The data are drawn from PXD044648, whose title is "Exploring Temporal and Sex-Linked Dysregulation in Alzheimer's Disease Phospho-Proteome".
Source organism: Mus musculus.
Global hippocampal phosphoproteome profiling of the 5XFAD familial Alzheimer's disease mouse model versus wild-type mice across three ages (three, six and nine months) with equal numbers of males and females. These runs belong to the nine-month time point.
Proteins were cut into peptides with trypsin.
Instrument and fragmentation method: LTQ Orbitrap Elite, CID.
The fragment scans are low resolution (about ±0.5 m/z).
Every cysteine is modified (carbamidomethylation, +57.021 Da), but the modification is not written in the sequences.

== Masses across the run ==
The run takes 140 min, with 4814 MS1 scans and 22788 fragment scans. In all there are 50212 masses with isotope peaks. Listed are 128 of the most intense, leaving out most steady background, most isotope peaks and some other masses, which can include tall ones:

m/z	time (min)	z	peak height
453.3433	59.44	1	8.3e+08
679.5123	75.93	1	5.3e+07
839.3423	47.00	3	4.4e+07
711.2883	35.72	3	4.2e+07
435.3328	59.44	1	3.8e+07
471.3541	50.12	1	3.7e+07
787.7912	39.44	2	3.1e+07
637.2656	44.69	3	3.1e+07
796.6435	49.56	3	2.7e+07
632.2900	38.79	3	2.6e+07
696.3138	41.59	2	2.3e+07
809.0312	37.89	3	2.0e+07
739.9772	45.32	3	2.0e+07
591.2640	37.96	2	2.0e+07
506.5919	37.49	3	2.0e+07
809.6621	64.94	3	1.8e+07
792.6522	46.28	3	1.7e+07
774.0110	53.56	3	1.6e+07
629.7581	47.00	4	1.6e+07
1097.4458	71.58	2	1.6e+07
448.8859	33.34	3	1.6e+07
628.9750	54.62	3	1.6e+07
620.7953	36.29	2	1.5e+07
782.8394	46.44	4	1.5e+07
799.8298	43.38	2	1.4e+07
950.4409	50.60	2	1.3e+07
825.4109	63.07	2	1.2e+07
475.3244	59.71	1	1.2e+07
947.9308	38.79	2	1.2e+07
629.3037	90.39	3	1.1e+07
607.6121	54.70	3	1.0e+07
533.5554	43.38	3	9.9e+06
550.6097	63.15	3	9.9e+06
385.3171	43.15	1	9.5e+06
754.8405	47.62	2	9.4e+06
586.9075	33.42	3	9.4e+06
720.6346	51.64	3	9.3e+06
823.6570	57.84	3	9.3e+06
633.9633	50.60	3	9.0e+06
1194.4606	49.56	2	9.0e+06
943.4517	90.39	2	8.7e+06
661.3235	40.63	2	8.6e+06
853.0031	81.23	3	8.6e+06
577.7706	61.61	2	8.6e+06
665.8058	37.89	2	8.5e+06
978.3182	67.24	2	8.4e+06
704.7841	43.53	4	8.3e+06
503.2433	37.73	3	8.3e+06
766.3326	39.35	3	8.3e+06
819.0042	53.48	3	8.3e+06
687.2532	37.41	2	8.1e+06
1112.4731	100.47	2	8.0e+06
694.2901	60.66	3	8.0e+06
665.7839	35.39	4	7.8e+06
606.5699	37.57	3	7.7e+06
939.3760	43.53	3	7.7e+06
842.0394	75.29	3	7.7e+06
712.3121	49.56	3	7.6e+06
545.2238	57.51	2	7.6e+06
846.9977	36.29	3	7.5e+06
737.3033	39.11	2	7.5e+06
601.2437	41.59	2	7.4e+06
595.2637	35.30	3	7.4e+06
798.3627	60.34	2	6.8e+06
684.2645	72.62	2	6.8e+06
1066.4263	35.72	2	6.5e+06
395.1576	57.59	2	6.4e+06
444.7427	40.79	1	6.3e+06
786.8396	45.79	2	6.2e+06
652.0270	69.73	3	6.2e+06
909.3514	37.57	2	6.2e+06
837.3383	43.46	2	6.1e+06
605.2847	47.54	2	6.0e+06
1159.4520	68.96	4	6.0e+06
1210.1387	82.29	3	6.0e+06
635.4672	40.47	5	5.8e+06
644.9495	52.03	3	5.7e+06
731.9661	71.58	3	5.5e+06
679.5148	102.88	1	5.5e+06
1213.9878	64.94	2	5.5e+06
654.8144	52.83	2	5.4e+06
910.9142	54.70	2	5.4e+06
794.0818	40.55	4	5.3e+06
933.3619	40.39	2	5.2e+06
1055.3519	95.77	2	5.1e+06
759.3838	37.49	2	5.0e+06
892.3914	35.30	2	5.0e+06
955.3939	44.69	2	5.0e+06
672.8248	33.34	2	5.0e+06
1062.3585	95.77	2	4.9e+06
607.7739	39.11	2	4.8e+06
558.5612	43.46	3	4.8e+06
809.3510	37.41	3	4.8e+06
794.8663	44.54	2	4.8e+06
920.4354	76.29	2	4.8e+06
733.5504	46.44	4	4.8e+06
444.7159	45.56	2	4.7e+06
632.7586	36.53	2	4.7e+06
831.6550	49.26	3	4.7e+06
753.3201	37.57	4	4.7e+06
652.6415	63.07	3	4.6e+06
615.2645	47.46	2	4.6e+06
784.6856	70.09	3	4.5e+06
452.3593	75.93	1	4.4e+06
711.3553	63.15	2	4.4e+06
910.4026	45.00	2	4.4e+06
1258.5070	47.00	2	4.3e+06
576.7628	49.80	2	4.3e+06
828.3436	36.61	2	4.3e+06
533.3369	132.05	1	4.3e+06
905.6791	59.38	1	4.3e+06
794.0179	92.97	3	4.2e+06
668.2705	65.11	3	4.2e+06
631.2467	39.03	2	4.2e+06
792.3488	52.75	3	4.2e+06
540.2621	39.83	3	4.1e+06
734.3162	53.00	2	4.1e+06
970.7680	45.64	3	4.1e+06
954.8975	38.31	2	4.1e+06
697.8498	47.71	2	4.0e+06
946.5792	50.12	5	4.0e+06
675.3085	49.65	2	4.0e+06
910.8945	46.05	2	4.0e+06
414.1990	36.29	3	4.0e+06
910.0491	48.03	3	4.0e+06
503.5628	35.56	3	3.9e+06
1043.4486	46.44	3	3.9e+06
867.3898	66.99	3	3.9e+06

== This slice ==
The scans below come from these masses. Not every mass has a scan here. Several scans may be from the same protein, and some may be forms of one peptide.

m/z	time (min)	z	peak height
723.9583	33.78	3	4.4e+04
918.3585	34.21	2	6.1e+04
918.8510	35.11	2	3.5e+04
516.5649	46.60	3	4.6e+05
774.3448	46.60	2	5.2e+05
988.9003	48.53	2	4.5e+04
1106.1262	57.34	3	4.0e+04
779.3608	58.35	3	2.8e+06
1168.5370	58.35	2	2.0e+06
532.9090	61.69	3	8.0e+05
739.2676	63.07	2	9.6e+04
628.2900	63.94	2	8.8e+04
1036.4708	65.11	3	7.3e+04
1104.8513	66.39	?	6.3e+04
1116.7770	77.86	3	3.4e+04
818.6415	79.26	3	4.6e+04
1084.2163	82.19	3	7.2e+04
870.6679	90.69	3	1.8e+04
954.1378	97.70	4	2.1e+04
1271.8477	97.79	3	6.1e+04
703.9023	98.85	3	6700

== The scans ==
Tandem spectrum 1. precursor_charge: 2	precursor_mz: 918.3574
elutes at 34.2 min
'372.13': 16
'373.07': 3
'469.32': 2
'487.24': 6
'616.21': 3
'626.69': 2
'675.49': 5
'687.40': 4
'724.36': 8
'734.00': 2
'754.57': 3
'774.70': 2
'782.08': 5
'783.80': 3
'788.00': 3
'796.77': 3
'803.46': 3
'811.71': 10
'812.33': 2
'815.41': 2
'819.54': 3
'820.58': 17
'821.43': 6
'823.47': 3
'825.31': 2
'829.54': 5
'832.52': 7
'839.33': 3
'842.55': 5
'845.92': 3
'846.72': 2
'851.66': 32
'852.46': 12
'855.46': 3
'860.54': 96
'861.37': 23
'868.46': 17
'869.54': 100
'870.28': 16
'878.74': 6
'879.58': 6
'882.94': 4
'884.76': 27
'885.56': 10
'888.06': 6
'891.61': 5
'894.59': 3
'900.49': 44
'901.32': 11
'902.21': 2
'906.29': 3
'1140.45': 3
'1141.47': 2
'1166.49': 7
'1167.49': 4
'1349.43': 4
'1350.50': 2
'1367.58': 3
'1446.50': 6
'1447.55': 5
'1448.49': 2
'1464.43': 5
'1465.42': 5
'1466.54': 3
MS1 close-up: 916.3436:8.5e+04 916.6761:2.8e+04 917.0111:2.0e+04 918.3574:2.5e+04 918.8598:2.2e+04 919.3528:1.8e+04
Peptide: ATTDNS(ph)PS(ph)SKAEDGPAK (0.65) or ATTDNS(ph)PSS(ph)KAEDGPAK (0.30)
These differ only in where the modification sits.
Source protein: Neuromodulin (Gap43, P06837)
What each peak is (best match):
372.13	y4
487.24	y5
616.21	y6
687.40	y7
815.41	y8
1166.49	y11
882.94	y16(2+)
1349.43	b12
1464.43	b13
469.32	y5-18
1446.50	b13-18
906.29	a8
869.54	prec-98(2+)
373.07	y4+i
1167.49	y11+i
1350.50	b12+i
1465.42	b13+i

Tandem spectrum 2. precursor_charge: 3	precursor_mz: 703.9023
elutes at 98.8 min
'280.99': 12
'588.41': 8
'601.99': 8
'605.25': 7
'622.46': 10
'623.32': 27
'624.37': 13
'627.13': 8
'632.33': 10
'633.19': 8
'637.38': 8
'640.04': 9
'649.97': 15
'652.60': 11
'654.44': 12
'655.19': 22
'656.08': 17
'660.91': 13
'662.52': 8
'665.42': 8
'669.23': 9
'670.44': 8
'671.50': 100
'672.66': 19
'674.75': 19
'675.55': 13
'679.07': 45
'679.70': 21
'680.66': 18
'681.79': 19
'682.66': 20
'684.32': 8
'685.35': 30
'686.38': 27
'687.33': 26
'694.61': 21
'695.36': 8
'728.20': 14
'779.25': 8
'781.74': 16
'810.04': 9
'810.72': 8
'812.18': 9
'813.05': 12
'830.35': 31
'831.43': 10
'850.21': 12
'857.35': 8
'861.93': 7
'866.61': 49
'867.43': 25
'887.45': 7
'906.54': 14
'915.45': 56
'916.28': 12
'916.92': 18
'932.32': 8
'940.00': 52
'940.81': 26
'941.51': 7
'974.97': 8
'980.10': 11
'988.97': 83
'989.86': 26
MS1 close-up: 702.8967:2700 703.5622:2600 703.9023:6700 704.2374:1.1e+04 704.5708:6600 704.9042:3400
Peptide: KEES(ph)EES(ph)DDDMGFGLFD (0.99)
Source protein: Large ribosomal subunit protein P2 (Rplp2, P99027)
What each peak is:
280.99	y2
812.18	b6
605.25	b9(2+)
728.20	b11(2+)
830.35	b13(2+)
915.45	b15(2+)
988.97	b16(2+)
637.38	y6-18
679.07	b11-98(2+)
810.04	b14-98(2+)
866.61	b15-98(2+)
940.00	b16-98(2+)
655.19	y6 or a5
671.50	prec-98(3+)

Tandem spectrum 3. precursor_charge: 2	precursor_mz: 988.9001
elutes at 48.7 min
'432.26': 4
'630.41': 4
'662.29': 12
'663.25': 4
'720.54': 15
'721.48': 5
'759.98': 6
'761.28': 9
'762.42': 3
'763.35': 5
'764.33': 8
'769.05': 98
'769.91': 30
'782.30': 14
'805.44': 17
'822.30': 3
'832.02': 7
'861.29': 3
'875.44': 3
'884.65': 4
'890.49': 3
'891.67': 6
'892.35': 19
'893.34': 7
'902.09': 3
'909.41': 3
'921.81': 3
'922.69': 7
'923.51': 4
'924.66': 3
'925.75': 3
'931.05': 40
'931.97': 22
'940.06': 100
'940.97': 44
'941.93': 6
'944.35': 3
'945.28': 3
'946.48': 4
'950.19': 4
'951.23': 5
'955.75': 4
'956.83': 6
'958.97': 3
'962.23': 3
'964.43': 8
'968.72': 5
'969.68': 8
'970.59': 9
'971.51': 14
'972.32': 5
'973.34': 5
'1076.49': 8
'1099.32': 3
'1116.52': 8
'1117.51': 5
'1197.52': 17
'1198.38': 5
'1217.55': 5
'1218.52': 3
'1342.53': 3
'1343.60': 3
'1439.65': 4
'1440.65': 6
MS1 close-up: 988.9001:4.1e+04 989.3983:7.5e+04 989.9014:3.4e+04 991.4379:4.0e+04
Peptide: SEGS(ph)PPPEEPEVTECPR (0.85) or S(ph)EGSPPPEEPEVTECPR (0.15)
These differ only in where the modification sits.
Source protein: Signal-induced proliferation-associated 1-like protein 2 (Sipa1l2, Q80TE4)
What each peak is (best match):
432.26	y3
662.29	y5
761.28	y6
890.49	y7
1116.52	y9
1342.53	y11
1439.65	y12
720.54	y12(2+)
769.05	y13(2+)
861.29	b8
970.59	y8-17
763.35	b8-98
892.35	b9-98
1217.55	b12-98
940.06	prec-98(2+)
663.25	y5+i
762.42	y6+i
893.34	b9-98+i
1117.51	y9+i
1218.52	b12-98+i
1343.60	y11+i

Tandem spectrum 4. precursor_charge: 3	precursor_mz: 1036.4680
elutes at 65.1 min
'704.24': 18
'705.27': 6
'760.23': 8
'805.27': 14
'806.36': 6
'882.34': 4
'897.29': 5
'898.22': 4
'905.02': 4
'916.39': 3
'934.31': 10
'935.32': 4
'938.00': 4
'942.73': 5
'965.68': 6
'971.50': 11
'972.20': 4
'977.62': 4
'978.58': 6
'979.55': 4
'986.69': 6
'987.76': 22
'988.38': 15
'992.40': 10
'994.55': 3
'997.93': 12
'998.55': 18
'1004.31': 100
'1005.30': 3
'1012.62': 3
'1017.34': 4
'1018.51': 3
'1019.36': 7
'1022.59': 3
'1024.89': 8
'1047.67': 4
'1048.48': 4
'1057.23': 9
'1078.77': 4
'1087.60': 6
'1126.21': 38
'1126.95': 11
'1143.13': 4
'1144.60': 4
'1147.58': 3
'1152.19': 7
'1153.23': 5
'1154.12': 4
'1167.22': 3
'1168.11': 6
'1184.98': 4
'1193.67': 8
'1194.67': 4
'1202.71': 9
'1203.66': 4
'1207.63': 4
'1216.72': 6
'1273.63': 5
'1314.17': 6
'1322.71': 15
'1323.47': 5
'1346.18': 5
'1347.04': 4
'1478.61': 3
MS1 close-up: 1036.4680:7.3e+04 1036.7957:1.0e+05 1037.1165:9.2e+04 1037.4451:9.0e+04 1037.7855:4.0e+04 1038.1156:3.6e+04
Peptide: DTSLPKGDT(ph)PPPETITDTNLETPSDTER (0.40) or DTSLPKGDTPPPET(ph)ITDTNLETPSDTER (0.25) or DTSLPKGDTPPPETIT(ph)DTNLETPSDTER (0.10) or DTSLPKGDTPPPETITDT(ph)NLETPSDTER (0.05)
These differ only in where the modification sits.
Source protein: Capping protein inhibiting regulator of actin like (Cracdl, E9Q3M9)
What each peak is (best match):
704.24	y6
805.27	y7
934.31	y8
1478.61	y13
1057.23	y19(2+)
1147.58	y20(2+)
1346.18	y24(2+)
1087.60	b20(2+)
1202.71	b22(2+)
897.29	b9-98
994.55	b10-98
1193.67	b22-18(2+)
1004.31	prec-98(3+)
705.27	y6+i
806.36	y7+i
935.32	y8+i

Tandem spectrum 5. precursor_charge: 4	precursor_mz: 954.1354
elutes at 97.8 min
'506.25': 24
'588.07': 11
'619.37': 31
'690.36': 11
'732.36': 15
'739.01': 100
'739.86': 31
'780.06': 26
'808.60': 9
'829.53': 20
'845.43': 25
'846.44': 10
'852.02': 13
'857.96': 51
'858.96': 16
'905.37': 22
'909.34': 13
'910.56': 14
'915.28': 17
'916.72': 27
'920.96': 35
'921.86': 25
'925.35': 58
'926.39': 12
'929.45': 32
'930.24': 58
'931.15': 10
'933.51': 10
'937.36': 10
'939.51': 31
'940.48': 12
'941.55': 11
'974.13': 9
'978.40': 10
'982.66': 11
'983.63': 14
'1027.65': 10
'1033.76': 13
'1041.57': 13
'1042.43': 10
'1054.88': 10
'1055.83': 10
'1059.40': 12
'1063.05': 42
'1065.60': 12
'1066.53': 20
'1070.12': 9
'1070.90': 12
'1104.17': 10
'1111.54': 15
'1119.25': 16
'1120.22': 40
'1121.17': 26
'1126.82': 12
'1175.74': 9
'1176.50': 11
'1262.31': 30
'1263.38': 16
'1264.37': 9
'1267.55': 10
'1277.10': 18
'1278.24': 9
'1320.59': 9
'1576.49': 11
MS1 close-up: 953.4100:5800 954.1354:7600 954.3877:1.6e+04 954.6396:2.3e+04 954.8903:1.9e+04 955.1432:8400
Peptide: AEEEECENDGVGGSLLCSYGT(ph)PPDS(ph)PGNLLSFPR (0.85)
Source protein: Phosphatidylinositol 5-phosphate 4-kinase type-2 beta (Pip4k2b, Q80XI4)
What each peak is:
506.25	y4
619.37	y5
732.36	y6
739.01	y13(2+)
857.96	y15(2+)
939.51	y16(2+)
1063.05	y18(2+)
1176.50	y20(2+)
588.07	b5
1262.31	b11
1576.49	b15
925.35	b17(2+)
1041.57	b19-18(2+)
690.36	y12(2+) or y13-98(2+)
829.53	y14(2+) or y7-17
929.45	prec-98(4+)
1263.38	b11+i

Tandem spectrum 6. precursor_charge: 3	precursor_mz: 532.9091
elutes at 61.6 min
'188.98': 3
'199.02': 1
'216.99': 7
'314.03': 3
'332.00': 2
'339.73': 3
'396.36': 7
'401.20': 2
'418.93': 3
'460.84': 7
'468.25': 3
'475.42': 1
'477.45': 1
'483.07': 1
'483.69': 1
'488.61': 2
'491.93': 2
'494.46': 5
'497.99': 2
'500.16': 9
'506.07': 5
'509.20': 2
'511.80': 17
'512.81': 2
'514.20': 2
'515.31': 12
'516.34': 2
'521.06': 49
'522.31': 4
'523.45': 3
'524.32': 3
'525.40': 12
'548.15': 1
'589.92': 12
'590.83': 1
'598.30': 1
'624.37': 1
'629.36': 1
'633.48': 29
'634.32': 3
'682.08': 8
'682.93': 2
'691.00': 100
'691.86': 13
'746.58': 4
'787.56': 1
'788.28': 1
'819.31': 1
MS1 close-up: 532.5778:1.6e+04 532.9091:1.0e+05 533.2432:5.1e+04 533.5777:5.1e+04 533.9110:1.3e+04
Peptide: DTDSEEEIREAFR (0.99)
Source protein: Calmodulin-1 (Calm1, P0DP26) (or a close relative)
What each peak is:
396.36	y6(2+)
525.40	y8(2+)
589.92	y9(2+)
633.48	y10(2+)
691.00	y11(2+)
216.99	b2
418.93	b4
314.03	b3-18
188.98	a2
682.08	y11-18(2+) or y11-17(2+)

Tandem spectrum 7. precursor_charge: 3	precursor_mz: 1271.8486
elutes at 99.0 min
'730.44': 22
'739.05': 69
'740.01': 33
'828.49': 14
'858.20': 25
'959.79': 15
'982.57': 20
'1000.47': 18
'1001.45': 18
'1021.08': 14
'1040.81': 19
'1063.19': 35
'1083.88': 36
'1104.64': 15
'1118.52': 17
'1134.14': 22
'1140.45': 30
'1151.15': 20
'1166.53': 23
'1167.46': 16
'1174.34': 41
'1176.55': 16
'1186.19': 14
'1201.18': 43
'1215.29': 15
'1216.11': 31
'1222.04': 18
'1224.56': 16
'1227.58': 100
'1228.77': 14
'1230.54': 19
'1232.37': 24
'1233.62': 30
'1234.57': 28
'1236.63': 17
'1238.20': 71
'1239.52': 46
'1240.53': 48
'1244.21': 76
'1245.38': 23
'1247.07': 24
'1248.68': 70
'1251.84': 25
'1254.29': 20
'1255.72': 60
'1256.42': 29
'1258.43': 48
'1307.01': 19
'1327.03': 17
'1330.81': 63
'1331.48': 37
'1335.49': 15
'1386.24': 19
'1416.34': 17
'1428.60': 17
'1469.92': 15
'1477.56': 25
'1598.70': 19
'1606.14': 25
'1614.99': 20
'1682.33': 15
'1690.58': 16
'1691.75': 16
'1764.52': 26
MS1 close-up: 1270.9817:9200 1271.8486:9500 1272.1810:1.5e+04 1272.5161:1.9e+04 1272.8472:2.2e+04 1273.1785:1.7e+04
Peptide: AEEEECENDGVGGS(ph)LLCSYGTPPDS(ph)PGNLLSFPR (0.15) or AEEEECENDGVGGS(ph)LLCSYGTPPDSPGNLLS(ph)FPR (0.15) or AEEEECENDGVGGSLLCSYGT(ph)PPDS(ph)PGNLLSFPR (0.10) or AEEEECENDGVGGSLLCS(ph)YGTPPDS(ph)PGNLLSFPR (0.10)
These differ only in where the modification sits.
Source protein: Phosphatidylinositol 5-phosphate 4-kinase type-2 beta (Pip4k2b, Q80XI4), if the peptide is right
What each peak is (best match):
1000.47	y9
739.05	y13(2+)
828.49	y7-18
982.57	y9-18
1227.58	y23-98(2+)
959.79	b18-98(2+)
1239.52	prec-98(3+)

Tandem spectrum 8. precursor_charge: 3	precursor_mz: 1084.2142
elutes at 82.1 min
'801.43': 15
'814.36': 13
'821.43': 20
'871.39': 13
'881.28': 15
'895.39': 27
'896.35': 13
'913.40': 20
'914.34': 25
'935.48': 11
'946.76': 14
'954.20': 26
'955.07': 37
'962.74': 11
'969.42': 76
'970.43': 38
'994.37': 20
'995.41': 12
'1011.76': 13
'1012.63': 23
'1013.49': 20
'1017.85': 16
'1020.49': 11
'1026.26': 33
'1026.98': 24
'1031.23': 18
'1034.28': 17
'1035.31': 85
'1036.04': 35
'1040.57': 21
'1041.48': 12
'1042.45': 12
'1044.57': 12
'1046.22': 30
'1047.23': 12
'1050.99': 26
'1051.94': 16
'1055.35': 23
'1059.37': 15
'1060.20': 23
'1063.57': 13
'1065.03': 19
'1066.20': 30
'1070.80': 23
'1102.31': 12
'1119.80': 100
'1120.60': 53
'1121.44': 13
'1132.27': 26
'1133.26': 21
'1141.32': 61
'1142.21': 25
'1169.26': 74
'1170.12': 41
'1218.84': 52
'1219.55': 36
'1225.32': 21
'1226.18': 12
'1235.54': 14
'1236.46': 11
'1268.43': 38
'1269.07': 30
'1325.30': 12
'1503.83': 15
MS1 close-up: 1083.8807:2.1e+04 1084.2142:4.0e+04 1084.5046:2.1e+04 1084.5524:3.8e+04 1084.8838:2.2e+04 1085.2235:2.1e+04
Peptide: EEELTLVVVPRPEGVGTESSTAPAPS(ph)PPVPK via the M+1 peak (0.90)
Source protein: Capping protein inhibiting regulator of actin like (Cracdl, E9Q3M9)
What each peak is:
801.43	y7
969.42	y9
1040.57	y10
1119.80	y22(2+)
1169.26	y23(2+)
1218.84	y24(2+)
1268.43	y25(2+)
955.07	y28(3+)
814.36	b7
913.40	b8
1012.63	b9
1011.76	b19(2+)
1055.35	b20(2+)
1225.32	b24(2+)
1046.22	b20-18(2+)
1070.80	y22-98(2+) or y21(2+)
1141.32	b22(2+) or y11
970.43	y9+i
1041.48	y10+i

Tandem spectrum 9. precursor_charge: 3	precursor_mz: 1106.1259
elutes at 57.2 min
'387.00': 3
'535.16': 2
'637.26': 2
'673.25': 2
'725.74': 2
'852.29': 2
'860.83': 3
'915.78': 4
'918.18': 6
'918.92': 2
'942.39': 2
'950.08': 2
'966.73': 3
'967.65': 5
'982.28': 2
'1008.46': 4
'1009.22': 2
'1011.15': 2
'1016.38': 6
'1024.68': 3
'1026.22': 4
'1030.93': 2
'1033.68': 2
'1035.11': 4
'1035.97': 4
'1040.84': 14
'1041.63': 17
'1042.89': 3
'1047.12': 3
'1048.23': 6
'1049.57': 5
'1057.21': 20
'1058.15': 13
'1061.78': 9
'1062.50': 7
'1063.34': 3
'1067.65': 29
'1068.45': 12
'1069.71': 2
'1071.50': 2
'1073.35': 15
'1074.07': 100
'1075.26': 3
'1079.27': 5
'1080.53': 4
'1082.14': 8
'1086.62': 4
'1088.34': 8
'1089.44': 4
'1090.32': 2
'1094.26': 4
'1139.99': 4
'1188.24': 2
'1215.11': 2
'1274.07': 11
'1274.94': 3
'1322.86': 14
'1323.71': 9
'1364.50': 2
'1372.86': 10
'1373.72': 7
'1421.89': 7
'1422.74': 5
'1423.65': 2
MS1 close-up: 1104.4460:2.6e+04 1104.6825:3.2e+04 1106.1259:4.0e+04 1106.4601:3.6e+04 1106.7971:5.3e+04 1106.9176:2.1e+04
Peptide: GDGGSTPTPGDSLQNPDTAS(ph)EALSEPES(ph)QRR (0.40) or GDGGSTPTPGDSLQNPDTAS(ph)EALS(ph)EPESQRR (0.25) or GDGGSTPTPGDSLQNPDTASEALS(ph)EPES(ph)QRR (0.15)
These differ only in where the modification sits.
Source protein: Mitoguardin 2 (Miga2, Q8BK03), if the peptide is right
What each peak is (best match):
852.29	y6
860.83	y14(2+)
1088.34	y18(2+)
1188.24	y20(2+)
1274.07	y22(2+)
1322.86	y23(2+)
1421.89	y25(2+)
673.25	b8
942.39	b11
1372.86	y25-98(2+) or y24(2+)

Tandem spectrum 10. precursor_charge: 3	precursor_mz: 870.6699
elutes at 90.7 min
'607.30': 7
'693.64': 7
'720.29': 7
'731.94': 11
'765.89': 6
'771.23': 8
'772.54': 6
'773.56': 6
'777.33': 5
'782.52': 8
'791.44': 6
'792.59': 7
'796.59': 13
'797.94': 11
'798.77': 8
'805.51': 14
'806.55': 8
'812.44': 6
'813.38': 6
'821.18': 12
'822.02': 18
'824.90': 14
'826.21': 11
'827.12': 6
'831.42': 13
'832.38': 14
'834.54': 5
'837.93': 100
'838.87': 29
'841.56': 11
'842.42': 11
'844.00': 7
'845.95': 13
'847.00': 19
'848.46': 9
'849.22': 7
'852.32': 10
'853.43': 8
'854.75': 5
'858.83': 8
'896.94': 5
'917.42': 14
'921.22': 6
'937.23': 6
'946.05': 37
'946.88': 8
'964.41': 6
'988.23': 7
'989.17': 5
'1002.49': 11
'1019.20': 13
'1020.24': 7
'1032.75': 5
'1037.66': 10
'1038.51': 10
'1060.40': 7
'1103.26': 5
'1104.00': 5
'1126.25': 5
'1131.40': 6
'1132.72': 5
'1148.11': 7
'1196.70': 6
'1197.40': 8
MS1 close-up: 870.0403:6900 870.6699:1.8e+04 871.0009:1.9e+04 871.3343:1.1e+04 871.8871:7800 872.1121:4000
Peptide: AFWMAIGGDRDEIEGLS(ph)S(ph)DDEH (0.99)
Source protein: Alpha- and gamma-adaptin-binding protein p34 (Aagab, Q8R2R3)
What each peak is:
1019.20	y8
831.42	y13(2+)
917.42	y15(2+)
946.05	y16(2+)
1002.49	y17(2+)
607.30	b5
720.29	b6
777.33	b7
834.54	b8
731.94	b13(2+)
796.59	b14(2+)
824.90	b15(2+)
921.22	y8-98
782.52	y13-98(2+)
896.94	y16-98(2+)
837.93	prec-98(3+)
1020.24	y8+i

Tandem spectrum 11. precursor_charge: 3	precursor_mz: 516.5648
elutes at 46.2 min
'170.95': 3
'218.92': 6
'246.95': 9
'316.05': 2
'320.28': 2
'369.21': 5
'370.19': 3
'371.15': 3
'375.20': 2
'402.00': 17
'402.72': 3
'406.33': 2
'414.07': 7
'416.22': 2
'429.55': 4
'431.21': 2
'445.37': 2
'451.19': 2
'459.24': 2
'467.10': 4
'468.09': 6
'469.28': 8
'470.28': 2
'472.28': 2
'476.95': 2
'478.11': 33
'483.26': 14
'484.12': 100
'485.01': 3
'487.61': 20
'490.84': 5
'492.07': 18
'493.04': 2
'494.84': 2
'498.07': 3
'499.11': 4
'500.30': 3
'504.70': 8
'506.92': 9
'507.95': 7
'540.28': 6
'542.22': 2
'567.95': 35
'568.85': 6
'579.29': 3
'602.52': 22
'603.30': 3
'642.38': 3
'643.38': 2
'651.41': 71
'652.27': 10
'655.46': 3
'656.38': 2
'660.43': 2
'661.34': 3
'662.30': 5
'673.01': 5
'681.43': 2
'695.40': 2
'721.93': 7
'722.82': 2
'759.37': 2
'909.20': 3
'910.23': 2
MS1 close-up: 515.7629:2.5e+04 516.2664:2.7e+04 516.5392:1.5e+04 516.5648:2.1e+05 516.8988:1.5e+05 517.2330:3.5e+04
Peptide: DMS(ph)PPEGDVAPPKK (0.99)
Source protein: Capping protein inhibiting regulator of actin like (Cracdl, E9Q3M9)
What each peak is:
469.28	y4
567.95	y11(2+)
651.41	y12(2+)
478.11	y13(3+)
246.95	b2
414.07	b3
909.20	b8
504.70	b9(2+)
602.52	y12-98(2+)
402.00	y12-98(3+)
484.12	prec-98(3+)
470.28	y4+i

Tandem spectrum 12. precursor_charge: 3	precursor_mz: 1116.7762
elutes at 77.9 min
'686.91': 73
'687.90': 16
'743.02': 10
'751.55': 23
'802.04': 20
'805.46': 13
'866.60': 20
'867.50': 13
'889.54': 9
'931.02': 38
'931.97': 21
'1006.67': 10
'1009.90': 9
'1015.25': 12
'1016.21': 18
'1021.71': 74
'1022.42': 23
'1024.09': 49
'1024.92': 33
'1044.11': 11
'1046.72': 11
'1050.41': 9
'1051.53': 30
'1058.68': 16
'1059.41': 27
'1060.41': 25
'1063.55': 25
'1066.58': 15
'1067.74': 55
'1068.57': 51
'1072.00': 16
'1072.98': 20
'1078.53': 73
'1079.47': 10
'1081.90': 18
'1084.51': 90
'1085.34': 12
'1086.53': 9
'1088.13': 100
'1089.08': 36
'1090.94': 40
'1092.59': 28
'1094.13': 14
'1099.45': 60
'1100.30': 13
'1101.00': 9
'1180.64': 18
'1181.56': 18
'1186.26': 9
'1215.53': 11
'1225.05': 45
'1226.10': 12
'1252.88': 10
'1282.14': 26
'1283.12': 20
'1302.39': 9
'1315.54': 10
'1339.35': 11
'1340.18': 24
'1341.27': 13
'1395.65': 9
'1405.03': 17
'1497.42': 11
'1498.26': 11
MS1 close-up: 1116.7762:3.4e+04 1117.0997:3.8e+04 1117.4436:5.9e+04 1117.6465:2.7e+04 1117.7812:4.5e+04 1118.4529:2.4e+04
Peptide: TSS(ph)WEDDSWGAWEETEPREPEEEGNTSK (0.35) or TS(ph)SWEDDSWGAWEETEPREPEEEGNTSK (0.30) or T(ph)SSWEDDSWGAWEETEPREPEEEGNTSK (0.20)
These differ only in where the modification sits.
Source protein: Rab3 GTPase-activating protein non-catalytic subunit (Rab3gap2, Q8BMG7)
What each peak is (best match):
686.91	y12(2+)
751.55	y13(2+)
802.04	y14(2+)
866.60	y15(2+)
931.02	y16(2+)
1024.09	y17(2+)
1059.41	y18(2+)
1088.13	y19(2+)
1282.14	y22(2+)
1497.42	y25(2+)
1302.39	b11
1066.58	b18-98(2+)
1084.51	prec-98(3+)

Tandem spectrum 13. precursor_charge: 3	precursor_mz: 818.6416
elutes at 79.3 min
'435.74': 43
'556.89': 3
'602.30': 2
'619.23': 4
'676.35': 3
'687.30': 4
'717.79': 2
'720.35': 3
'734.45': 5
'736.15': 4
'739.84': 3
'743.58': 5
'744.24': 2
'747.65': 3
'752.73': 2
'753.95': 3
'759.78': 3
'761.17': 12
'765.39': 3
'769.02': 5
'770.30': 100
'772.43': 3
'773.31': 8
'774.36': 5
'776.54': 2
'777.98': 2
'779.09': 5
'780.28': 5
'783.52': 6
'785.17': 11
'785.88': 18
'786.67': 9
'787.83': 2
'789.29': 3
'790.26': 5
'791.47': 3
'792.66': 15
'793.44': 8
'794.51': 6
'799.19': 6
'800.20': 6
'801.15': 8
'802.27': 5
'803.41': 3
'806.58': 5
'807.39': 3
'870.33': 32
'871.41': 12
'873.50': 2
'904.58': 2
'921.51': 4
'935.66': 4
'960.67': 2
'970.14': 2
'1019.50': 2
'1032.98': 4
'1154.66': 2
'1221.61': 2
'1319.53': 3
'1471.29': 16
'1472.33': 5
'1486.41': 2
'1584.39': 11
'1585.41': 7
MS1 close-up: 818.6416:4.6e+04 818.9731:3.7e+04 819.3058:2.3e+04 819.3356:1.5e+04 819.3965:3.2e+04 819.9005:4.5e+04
Peptide: YAGLDDT(ph)DS(ph)EDELPPGWEER (0.85)
Source protein: WW domain-containing oxidoreductase (Wwox, Q91WL8)
What each peak is:
619.23	y4
676.35	y5
773.31	y6
870.33	y7
435.74	y7(2+)
1471.29	b12
736.15	b12(2+)
1584.39	b13
1032.98	y17-98(2+)
687.30	b12-98(2+)
1486.41	b13-98
792.66	b13(2+) or b14-98(2+)
785.88	prec-98(3+)
774.36	y6+i
871.41	y7+i
1472.33	b12+i
1585.41	b13+i

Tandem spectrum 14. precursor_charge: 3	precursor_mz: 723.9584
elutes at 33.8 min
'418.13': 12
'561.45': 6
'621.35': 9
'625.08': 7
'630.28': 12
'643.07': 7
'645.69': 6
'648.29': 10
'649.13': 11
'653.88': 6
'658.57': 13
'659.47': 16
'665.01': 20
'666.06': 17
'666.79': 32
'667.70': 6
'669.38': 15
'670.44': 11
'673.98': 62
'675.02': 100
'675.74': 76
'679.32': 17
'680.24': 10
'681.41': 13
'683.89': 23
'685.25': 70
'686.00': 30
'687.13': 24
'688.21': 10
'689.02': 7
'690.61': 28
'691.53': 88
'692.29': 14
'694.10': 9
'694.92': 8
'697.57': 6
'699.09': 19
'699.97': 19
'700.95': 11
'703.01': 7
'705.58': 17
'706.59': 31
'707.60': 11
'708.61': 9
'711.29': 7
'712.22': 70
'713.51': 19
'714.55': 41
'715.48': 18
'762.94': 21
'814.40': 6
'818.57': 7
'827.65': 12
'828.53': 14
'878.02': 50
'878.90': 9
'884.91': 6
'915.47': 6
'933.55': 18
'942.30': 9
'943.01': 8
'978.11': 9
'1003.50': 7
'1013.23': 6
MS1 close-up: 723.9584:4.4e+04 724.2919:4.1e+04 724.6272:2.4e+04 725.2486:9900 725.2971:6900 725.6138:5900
Peptide: AGSAETESAAKAT(ph)TDNS(ph)PSSK (0.60) or AGSAETES(ph)AAKATTDNS(ph)PSSK (0.15) or AGSAETESAAKATT(ph)DNS(ph)PSSK (0.10) or AGSAET(ph)ESAAKATTDNS(ph)PSSK (0.05)
These differ only in where the modification sits.
Source protein: Neuromodulin (Gap43, P06837)
What each peak is (best match):
418.13	y4
699.09	y6
814.40	y7
915.47	y8
648.29	y11(2+)
683.89	y12(2+)
762.94	y14(2+)
878.02	y16(2+)
942.30	y17(2+)
978.11	y18(2+)
1003.50	b11
827.65	y15(2+) or b17-98(2+)
691.53	prec-98(3+)

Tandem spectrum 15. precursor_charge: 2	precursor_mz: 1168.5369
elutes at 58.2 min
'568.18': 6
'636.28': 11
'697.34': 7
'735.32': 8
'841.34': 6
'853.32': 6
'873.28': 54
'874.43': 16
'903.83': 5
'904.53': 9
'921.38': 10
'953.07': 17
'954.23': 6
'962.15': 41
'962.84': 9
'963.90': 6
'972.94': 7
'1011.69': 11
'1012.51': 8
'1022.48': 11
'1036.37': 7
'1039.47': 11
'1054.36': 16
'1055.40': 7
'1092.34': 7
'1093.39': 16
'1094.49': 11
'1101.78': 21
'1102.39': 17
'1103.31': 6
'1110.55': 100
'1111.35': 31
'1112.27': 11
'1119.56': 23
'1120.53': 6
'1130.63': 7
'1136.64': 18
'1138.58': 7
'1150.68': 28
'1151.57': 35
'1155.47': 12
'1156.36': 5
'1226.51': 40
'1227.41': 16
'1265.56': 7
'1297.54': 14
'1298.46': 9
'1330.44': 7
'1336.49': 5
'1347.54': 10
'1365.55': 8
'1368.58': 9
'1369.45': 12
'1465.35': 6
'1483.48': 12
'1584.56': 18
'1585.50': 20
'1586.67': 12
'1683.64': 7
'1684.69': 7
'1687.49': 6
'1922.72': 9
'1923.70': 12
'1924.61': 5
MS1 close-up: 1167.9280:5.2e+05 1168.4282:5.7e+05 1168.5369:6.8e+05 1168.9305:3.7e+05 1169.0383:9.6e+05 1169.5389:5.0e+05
Peptide: QADVPAAVTDAAATT(ph)PAAEDAATK (0.90) or QADVPAAVTDAAATTPAAEDAAT(ph)K (0.05)
These differ only in where the modification sits.
Source protein: Neuromodulin (Gap43, P06837)
What each peak is (best match):
873.28	y9
1054.36	y10
1155.47	y11
1226.51	y12
1297.54	y13
1368.58	y14
1483.48	y15
1584.56	y16
1683.64	y17
1922.72	y20
962.15	y20(2+)
1011.69	y21(2+)
853.32	b9
1039.47	b11
1110.55	b12
1036.37	y10-18
904.53	y19-18(2+)
953.07	y20-18(2+)
636.28	b7-17
735.32	b8-17
1022.48	b11-17
1092.34	b12-18
1093.39	b12-17
1265.56	b14-17
1365.55	b15-98
1119.56	prec-98(2+)
874.43	y9+i
1055.40	y10+i
1094.49	b12-17+i
1156.36	y11+i
1227.41	y12+i
1298.46	y13+i
1585.50	y16+i
1923.70	y20+i

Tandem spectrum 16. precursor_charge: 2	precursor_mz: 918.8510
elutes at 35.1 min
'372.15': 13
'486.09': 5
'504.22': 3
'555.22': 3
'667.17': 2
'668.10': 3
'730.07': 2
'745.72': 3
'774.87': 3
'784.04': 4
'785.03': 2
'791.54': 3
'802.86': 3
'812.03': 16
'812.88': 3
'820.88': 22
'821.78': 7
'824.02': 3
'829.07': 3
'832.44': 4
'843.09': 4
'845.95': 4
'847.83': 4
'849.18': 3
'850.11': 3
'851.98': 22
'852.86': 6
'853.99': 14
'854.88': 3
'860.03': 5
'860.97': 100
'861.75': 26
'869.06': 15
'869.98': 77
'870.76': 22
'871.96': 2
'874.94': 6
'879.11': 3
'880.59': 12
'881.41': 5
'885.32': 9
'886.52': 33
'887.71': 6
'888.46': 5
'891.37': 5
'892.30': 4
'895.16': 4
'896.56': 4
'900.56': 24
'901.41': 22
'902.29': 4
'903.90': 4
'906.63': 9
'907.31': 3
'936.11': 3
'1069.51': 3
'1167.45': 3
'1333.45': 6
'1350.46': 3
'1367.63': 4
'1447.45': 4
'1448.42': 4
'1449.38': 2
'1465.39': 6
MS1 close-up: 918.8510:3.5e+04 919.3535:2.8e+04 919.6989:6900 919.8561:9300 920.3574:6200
Peptide: no confident match

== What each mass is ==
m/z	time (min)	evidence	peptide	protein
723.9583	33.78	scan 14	AGSAETESAAKAT(ph)TDNS(ph)PSSK (site uncertain)	Gap43
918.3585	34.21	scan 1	ATTDNS(ph)PS(ph)SKAEDGPAK (site uncertain)	Gap43
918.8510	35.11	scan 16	unknown	-
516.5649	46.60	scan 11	DMS(ph)PPEGDVAPPKK	Cracdl
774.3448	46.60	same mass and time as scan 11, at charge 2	DMS(ph)PPEGDVAPPKK	Cracdl
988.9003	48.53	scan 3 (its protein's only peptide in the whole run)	SEGS(ph)PPPEEPEVTECPR (site uncertain)	Sipa1l2 (rests on one peptide)
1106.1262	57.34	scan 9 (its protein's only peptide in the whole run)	GDGGSTPTPGDSLQNPDTAS(ph)EALSEPES(ph)QRR (only a guess)	Miga2, if the peptide is right (rests on one peptide)
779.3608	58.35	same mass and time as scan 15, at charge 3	QADVPAAVTDAAATT(ph)PAAEDAATK (site uncertain)	Gap43
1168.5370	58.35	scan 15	QADVPAAVTDAAATT(ph)PAAEDAATK (site uncertain)	Gap43
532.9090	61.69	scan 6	DTDSEEEIREAFR	Calm1 (or a close relative)
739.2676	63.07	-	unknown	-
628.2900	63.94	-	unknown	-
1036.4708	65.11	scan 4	DTSLPKGDT(ph)PPPETITDTNLETPSDTER (site uncertain)	Cracdl
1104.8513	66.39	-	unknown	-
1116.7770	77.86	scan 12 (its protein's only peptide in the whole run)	TSS(ph)WEDDSWGAWEETEPREPEEEGNTSK (site uncertain)	Rab3gap2 (rests on one peptide)
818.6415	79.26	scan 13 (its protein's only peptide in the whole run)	YAGLDDT(ph)DS(ph)EDELPPGWEER	Wwox (rests on one peptide)
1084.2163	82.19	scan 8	EEELTLVVVPRPEGVGTESSTAPAPS(ph)PPVPK via the M+1 peak	Cracdl
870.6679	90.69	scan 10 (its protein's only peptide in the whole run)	AFWMAIGGDRDEIEGLS(ph)S(ph)DDEH	Aagab (rests on one peptide)
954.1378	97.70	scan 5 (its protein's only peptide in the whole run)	AEEEECENDGVGGSLLCSYGT(ph)PPDS(ph)PGNLLSFPR	Pip4k2b (rests on one peptide)
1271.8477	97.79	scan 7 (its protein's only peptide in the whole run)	AEEEECENDGVGGS(ph)LLCSYGTPPDS(ph)PGNLLSFPR (only a guess)	Pip4k2b, if the peptide is right (rests on one peptide)
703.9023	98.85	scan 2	KEES(ph)EES(ph)DDDMGFGLFD	Rplp2

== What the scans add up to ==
- Scans 1, 14 and 15: 3 peptides of Neuromodulin (Gap43, P06837). These scans cover residues 126-153 and 158-181 of its 227 residues.
- Scans 4, 8 and 11: 3 peptides of Capping protein inhibiting regulator of actin like (Cracdl, E9Q3M9). These scans cover residues 505-518, 652-679 and 687-717 of its 1175 residues.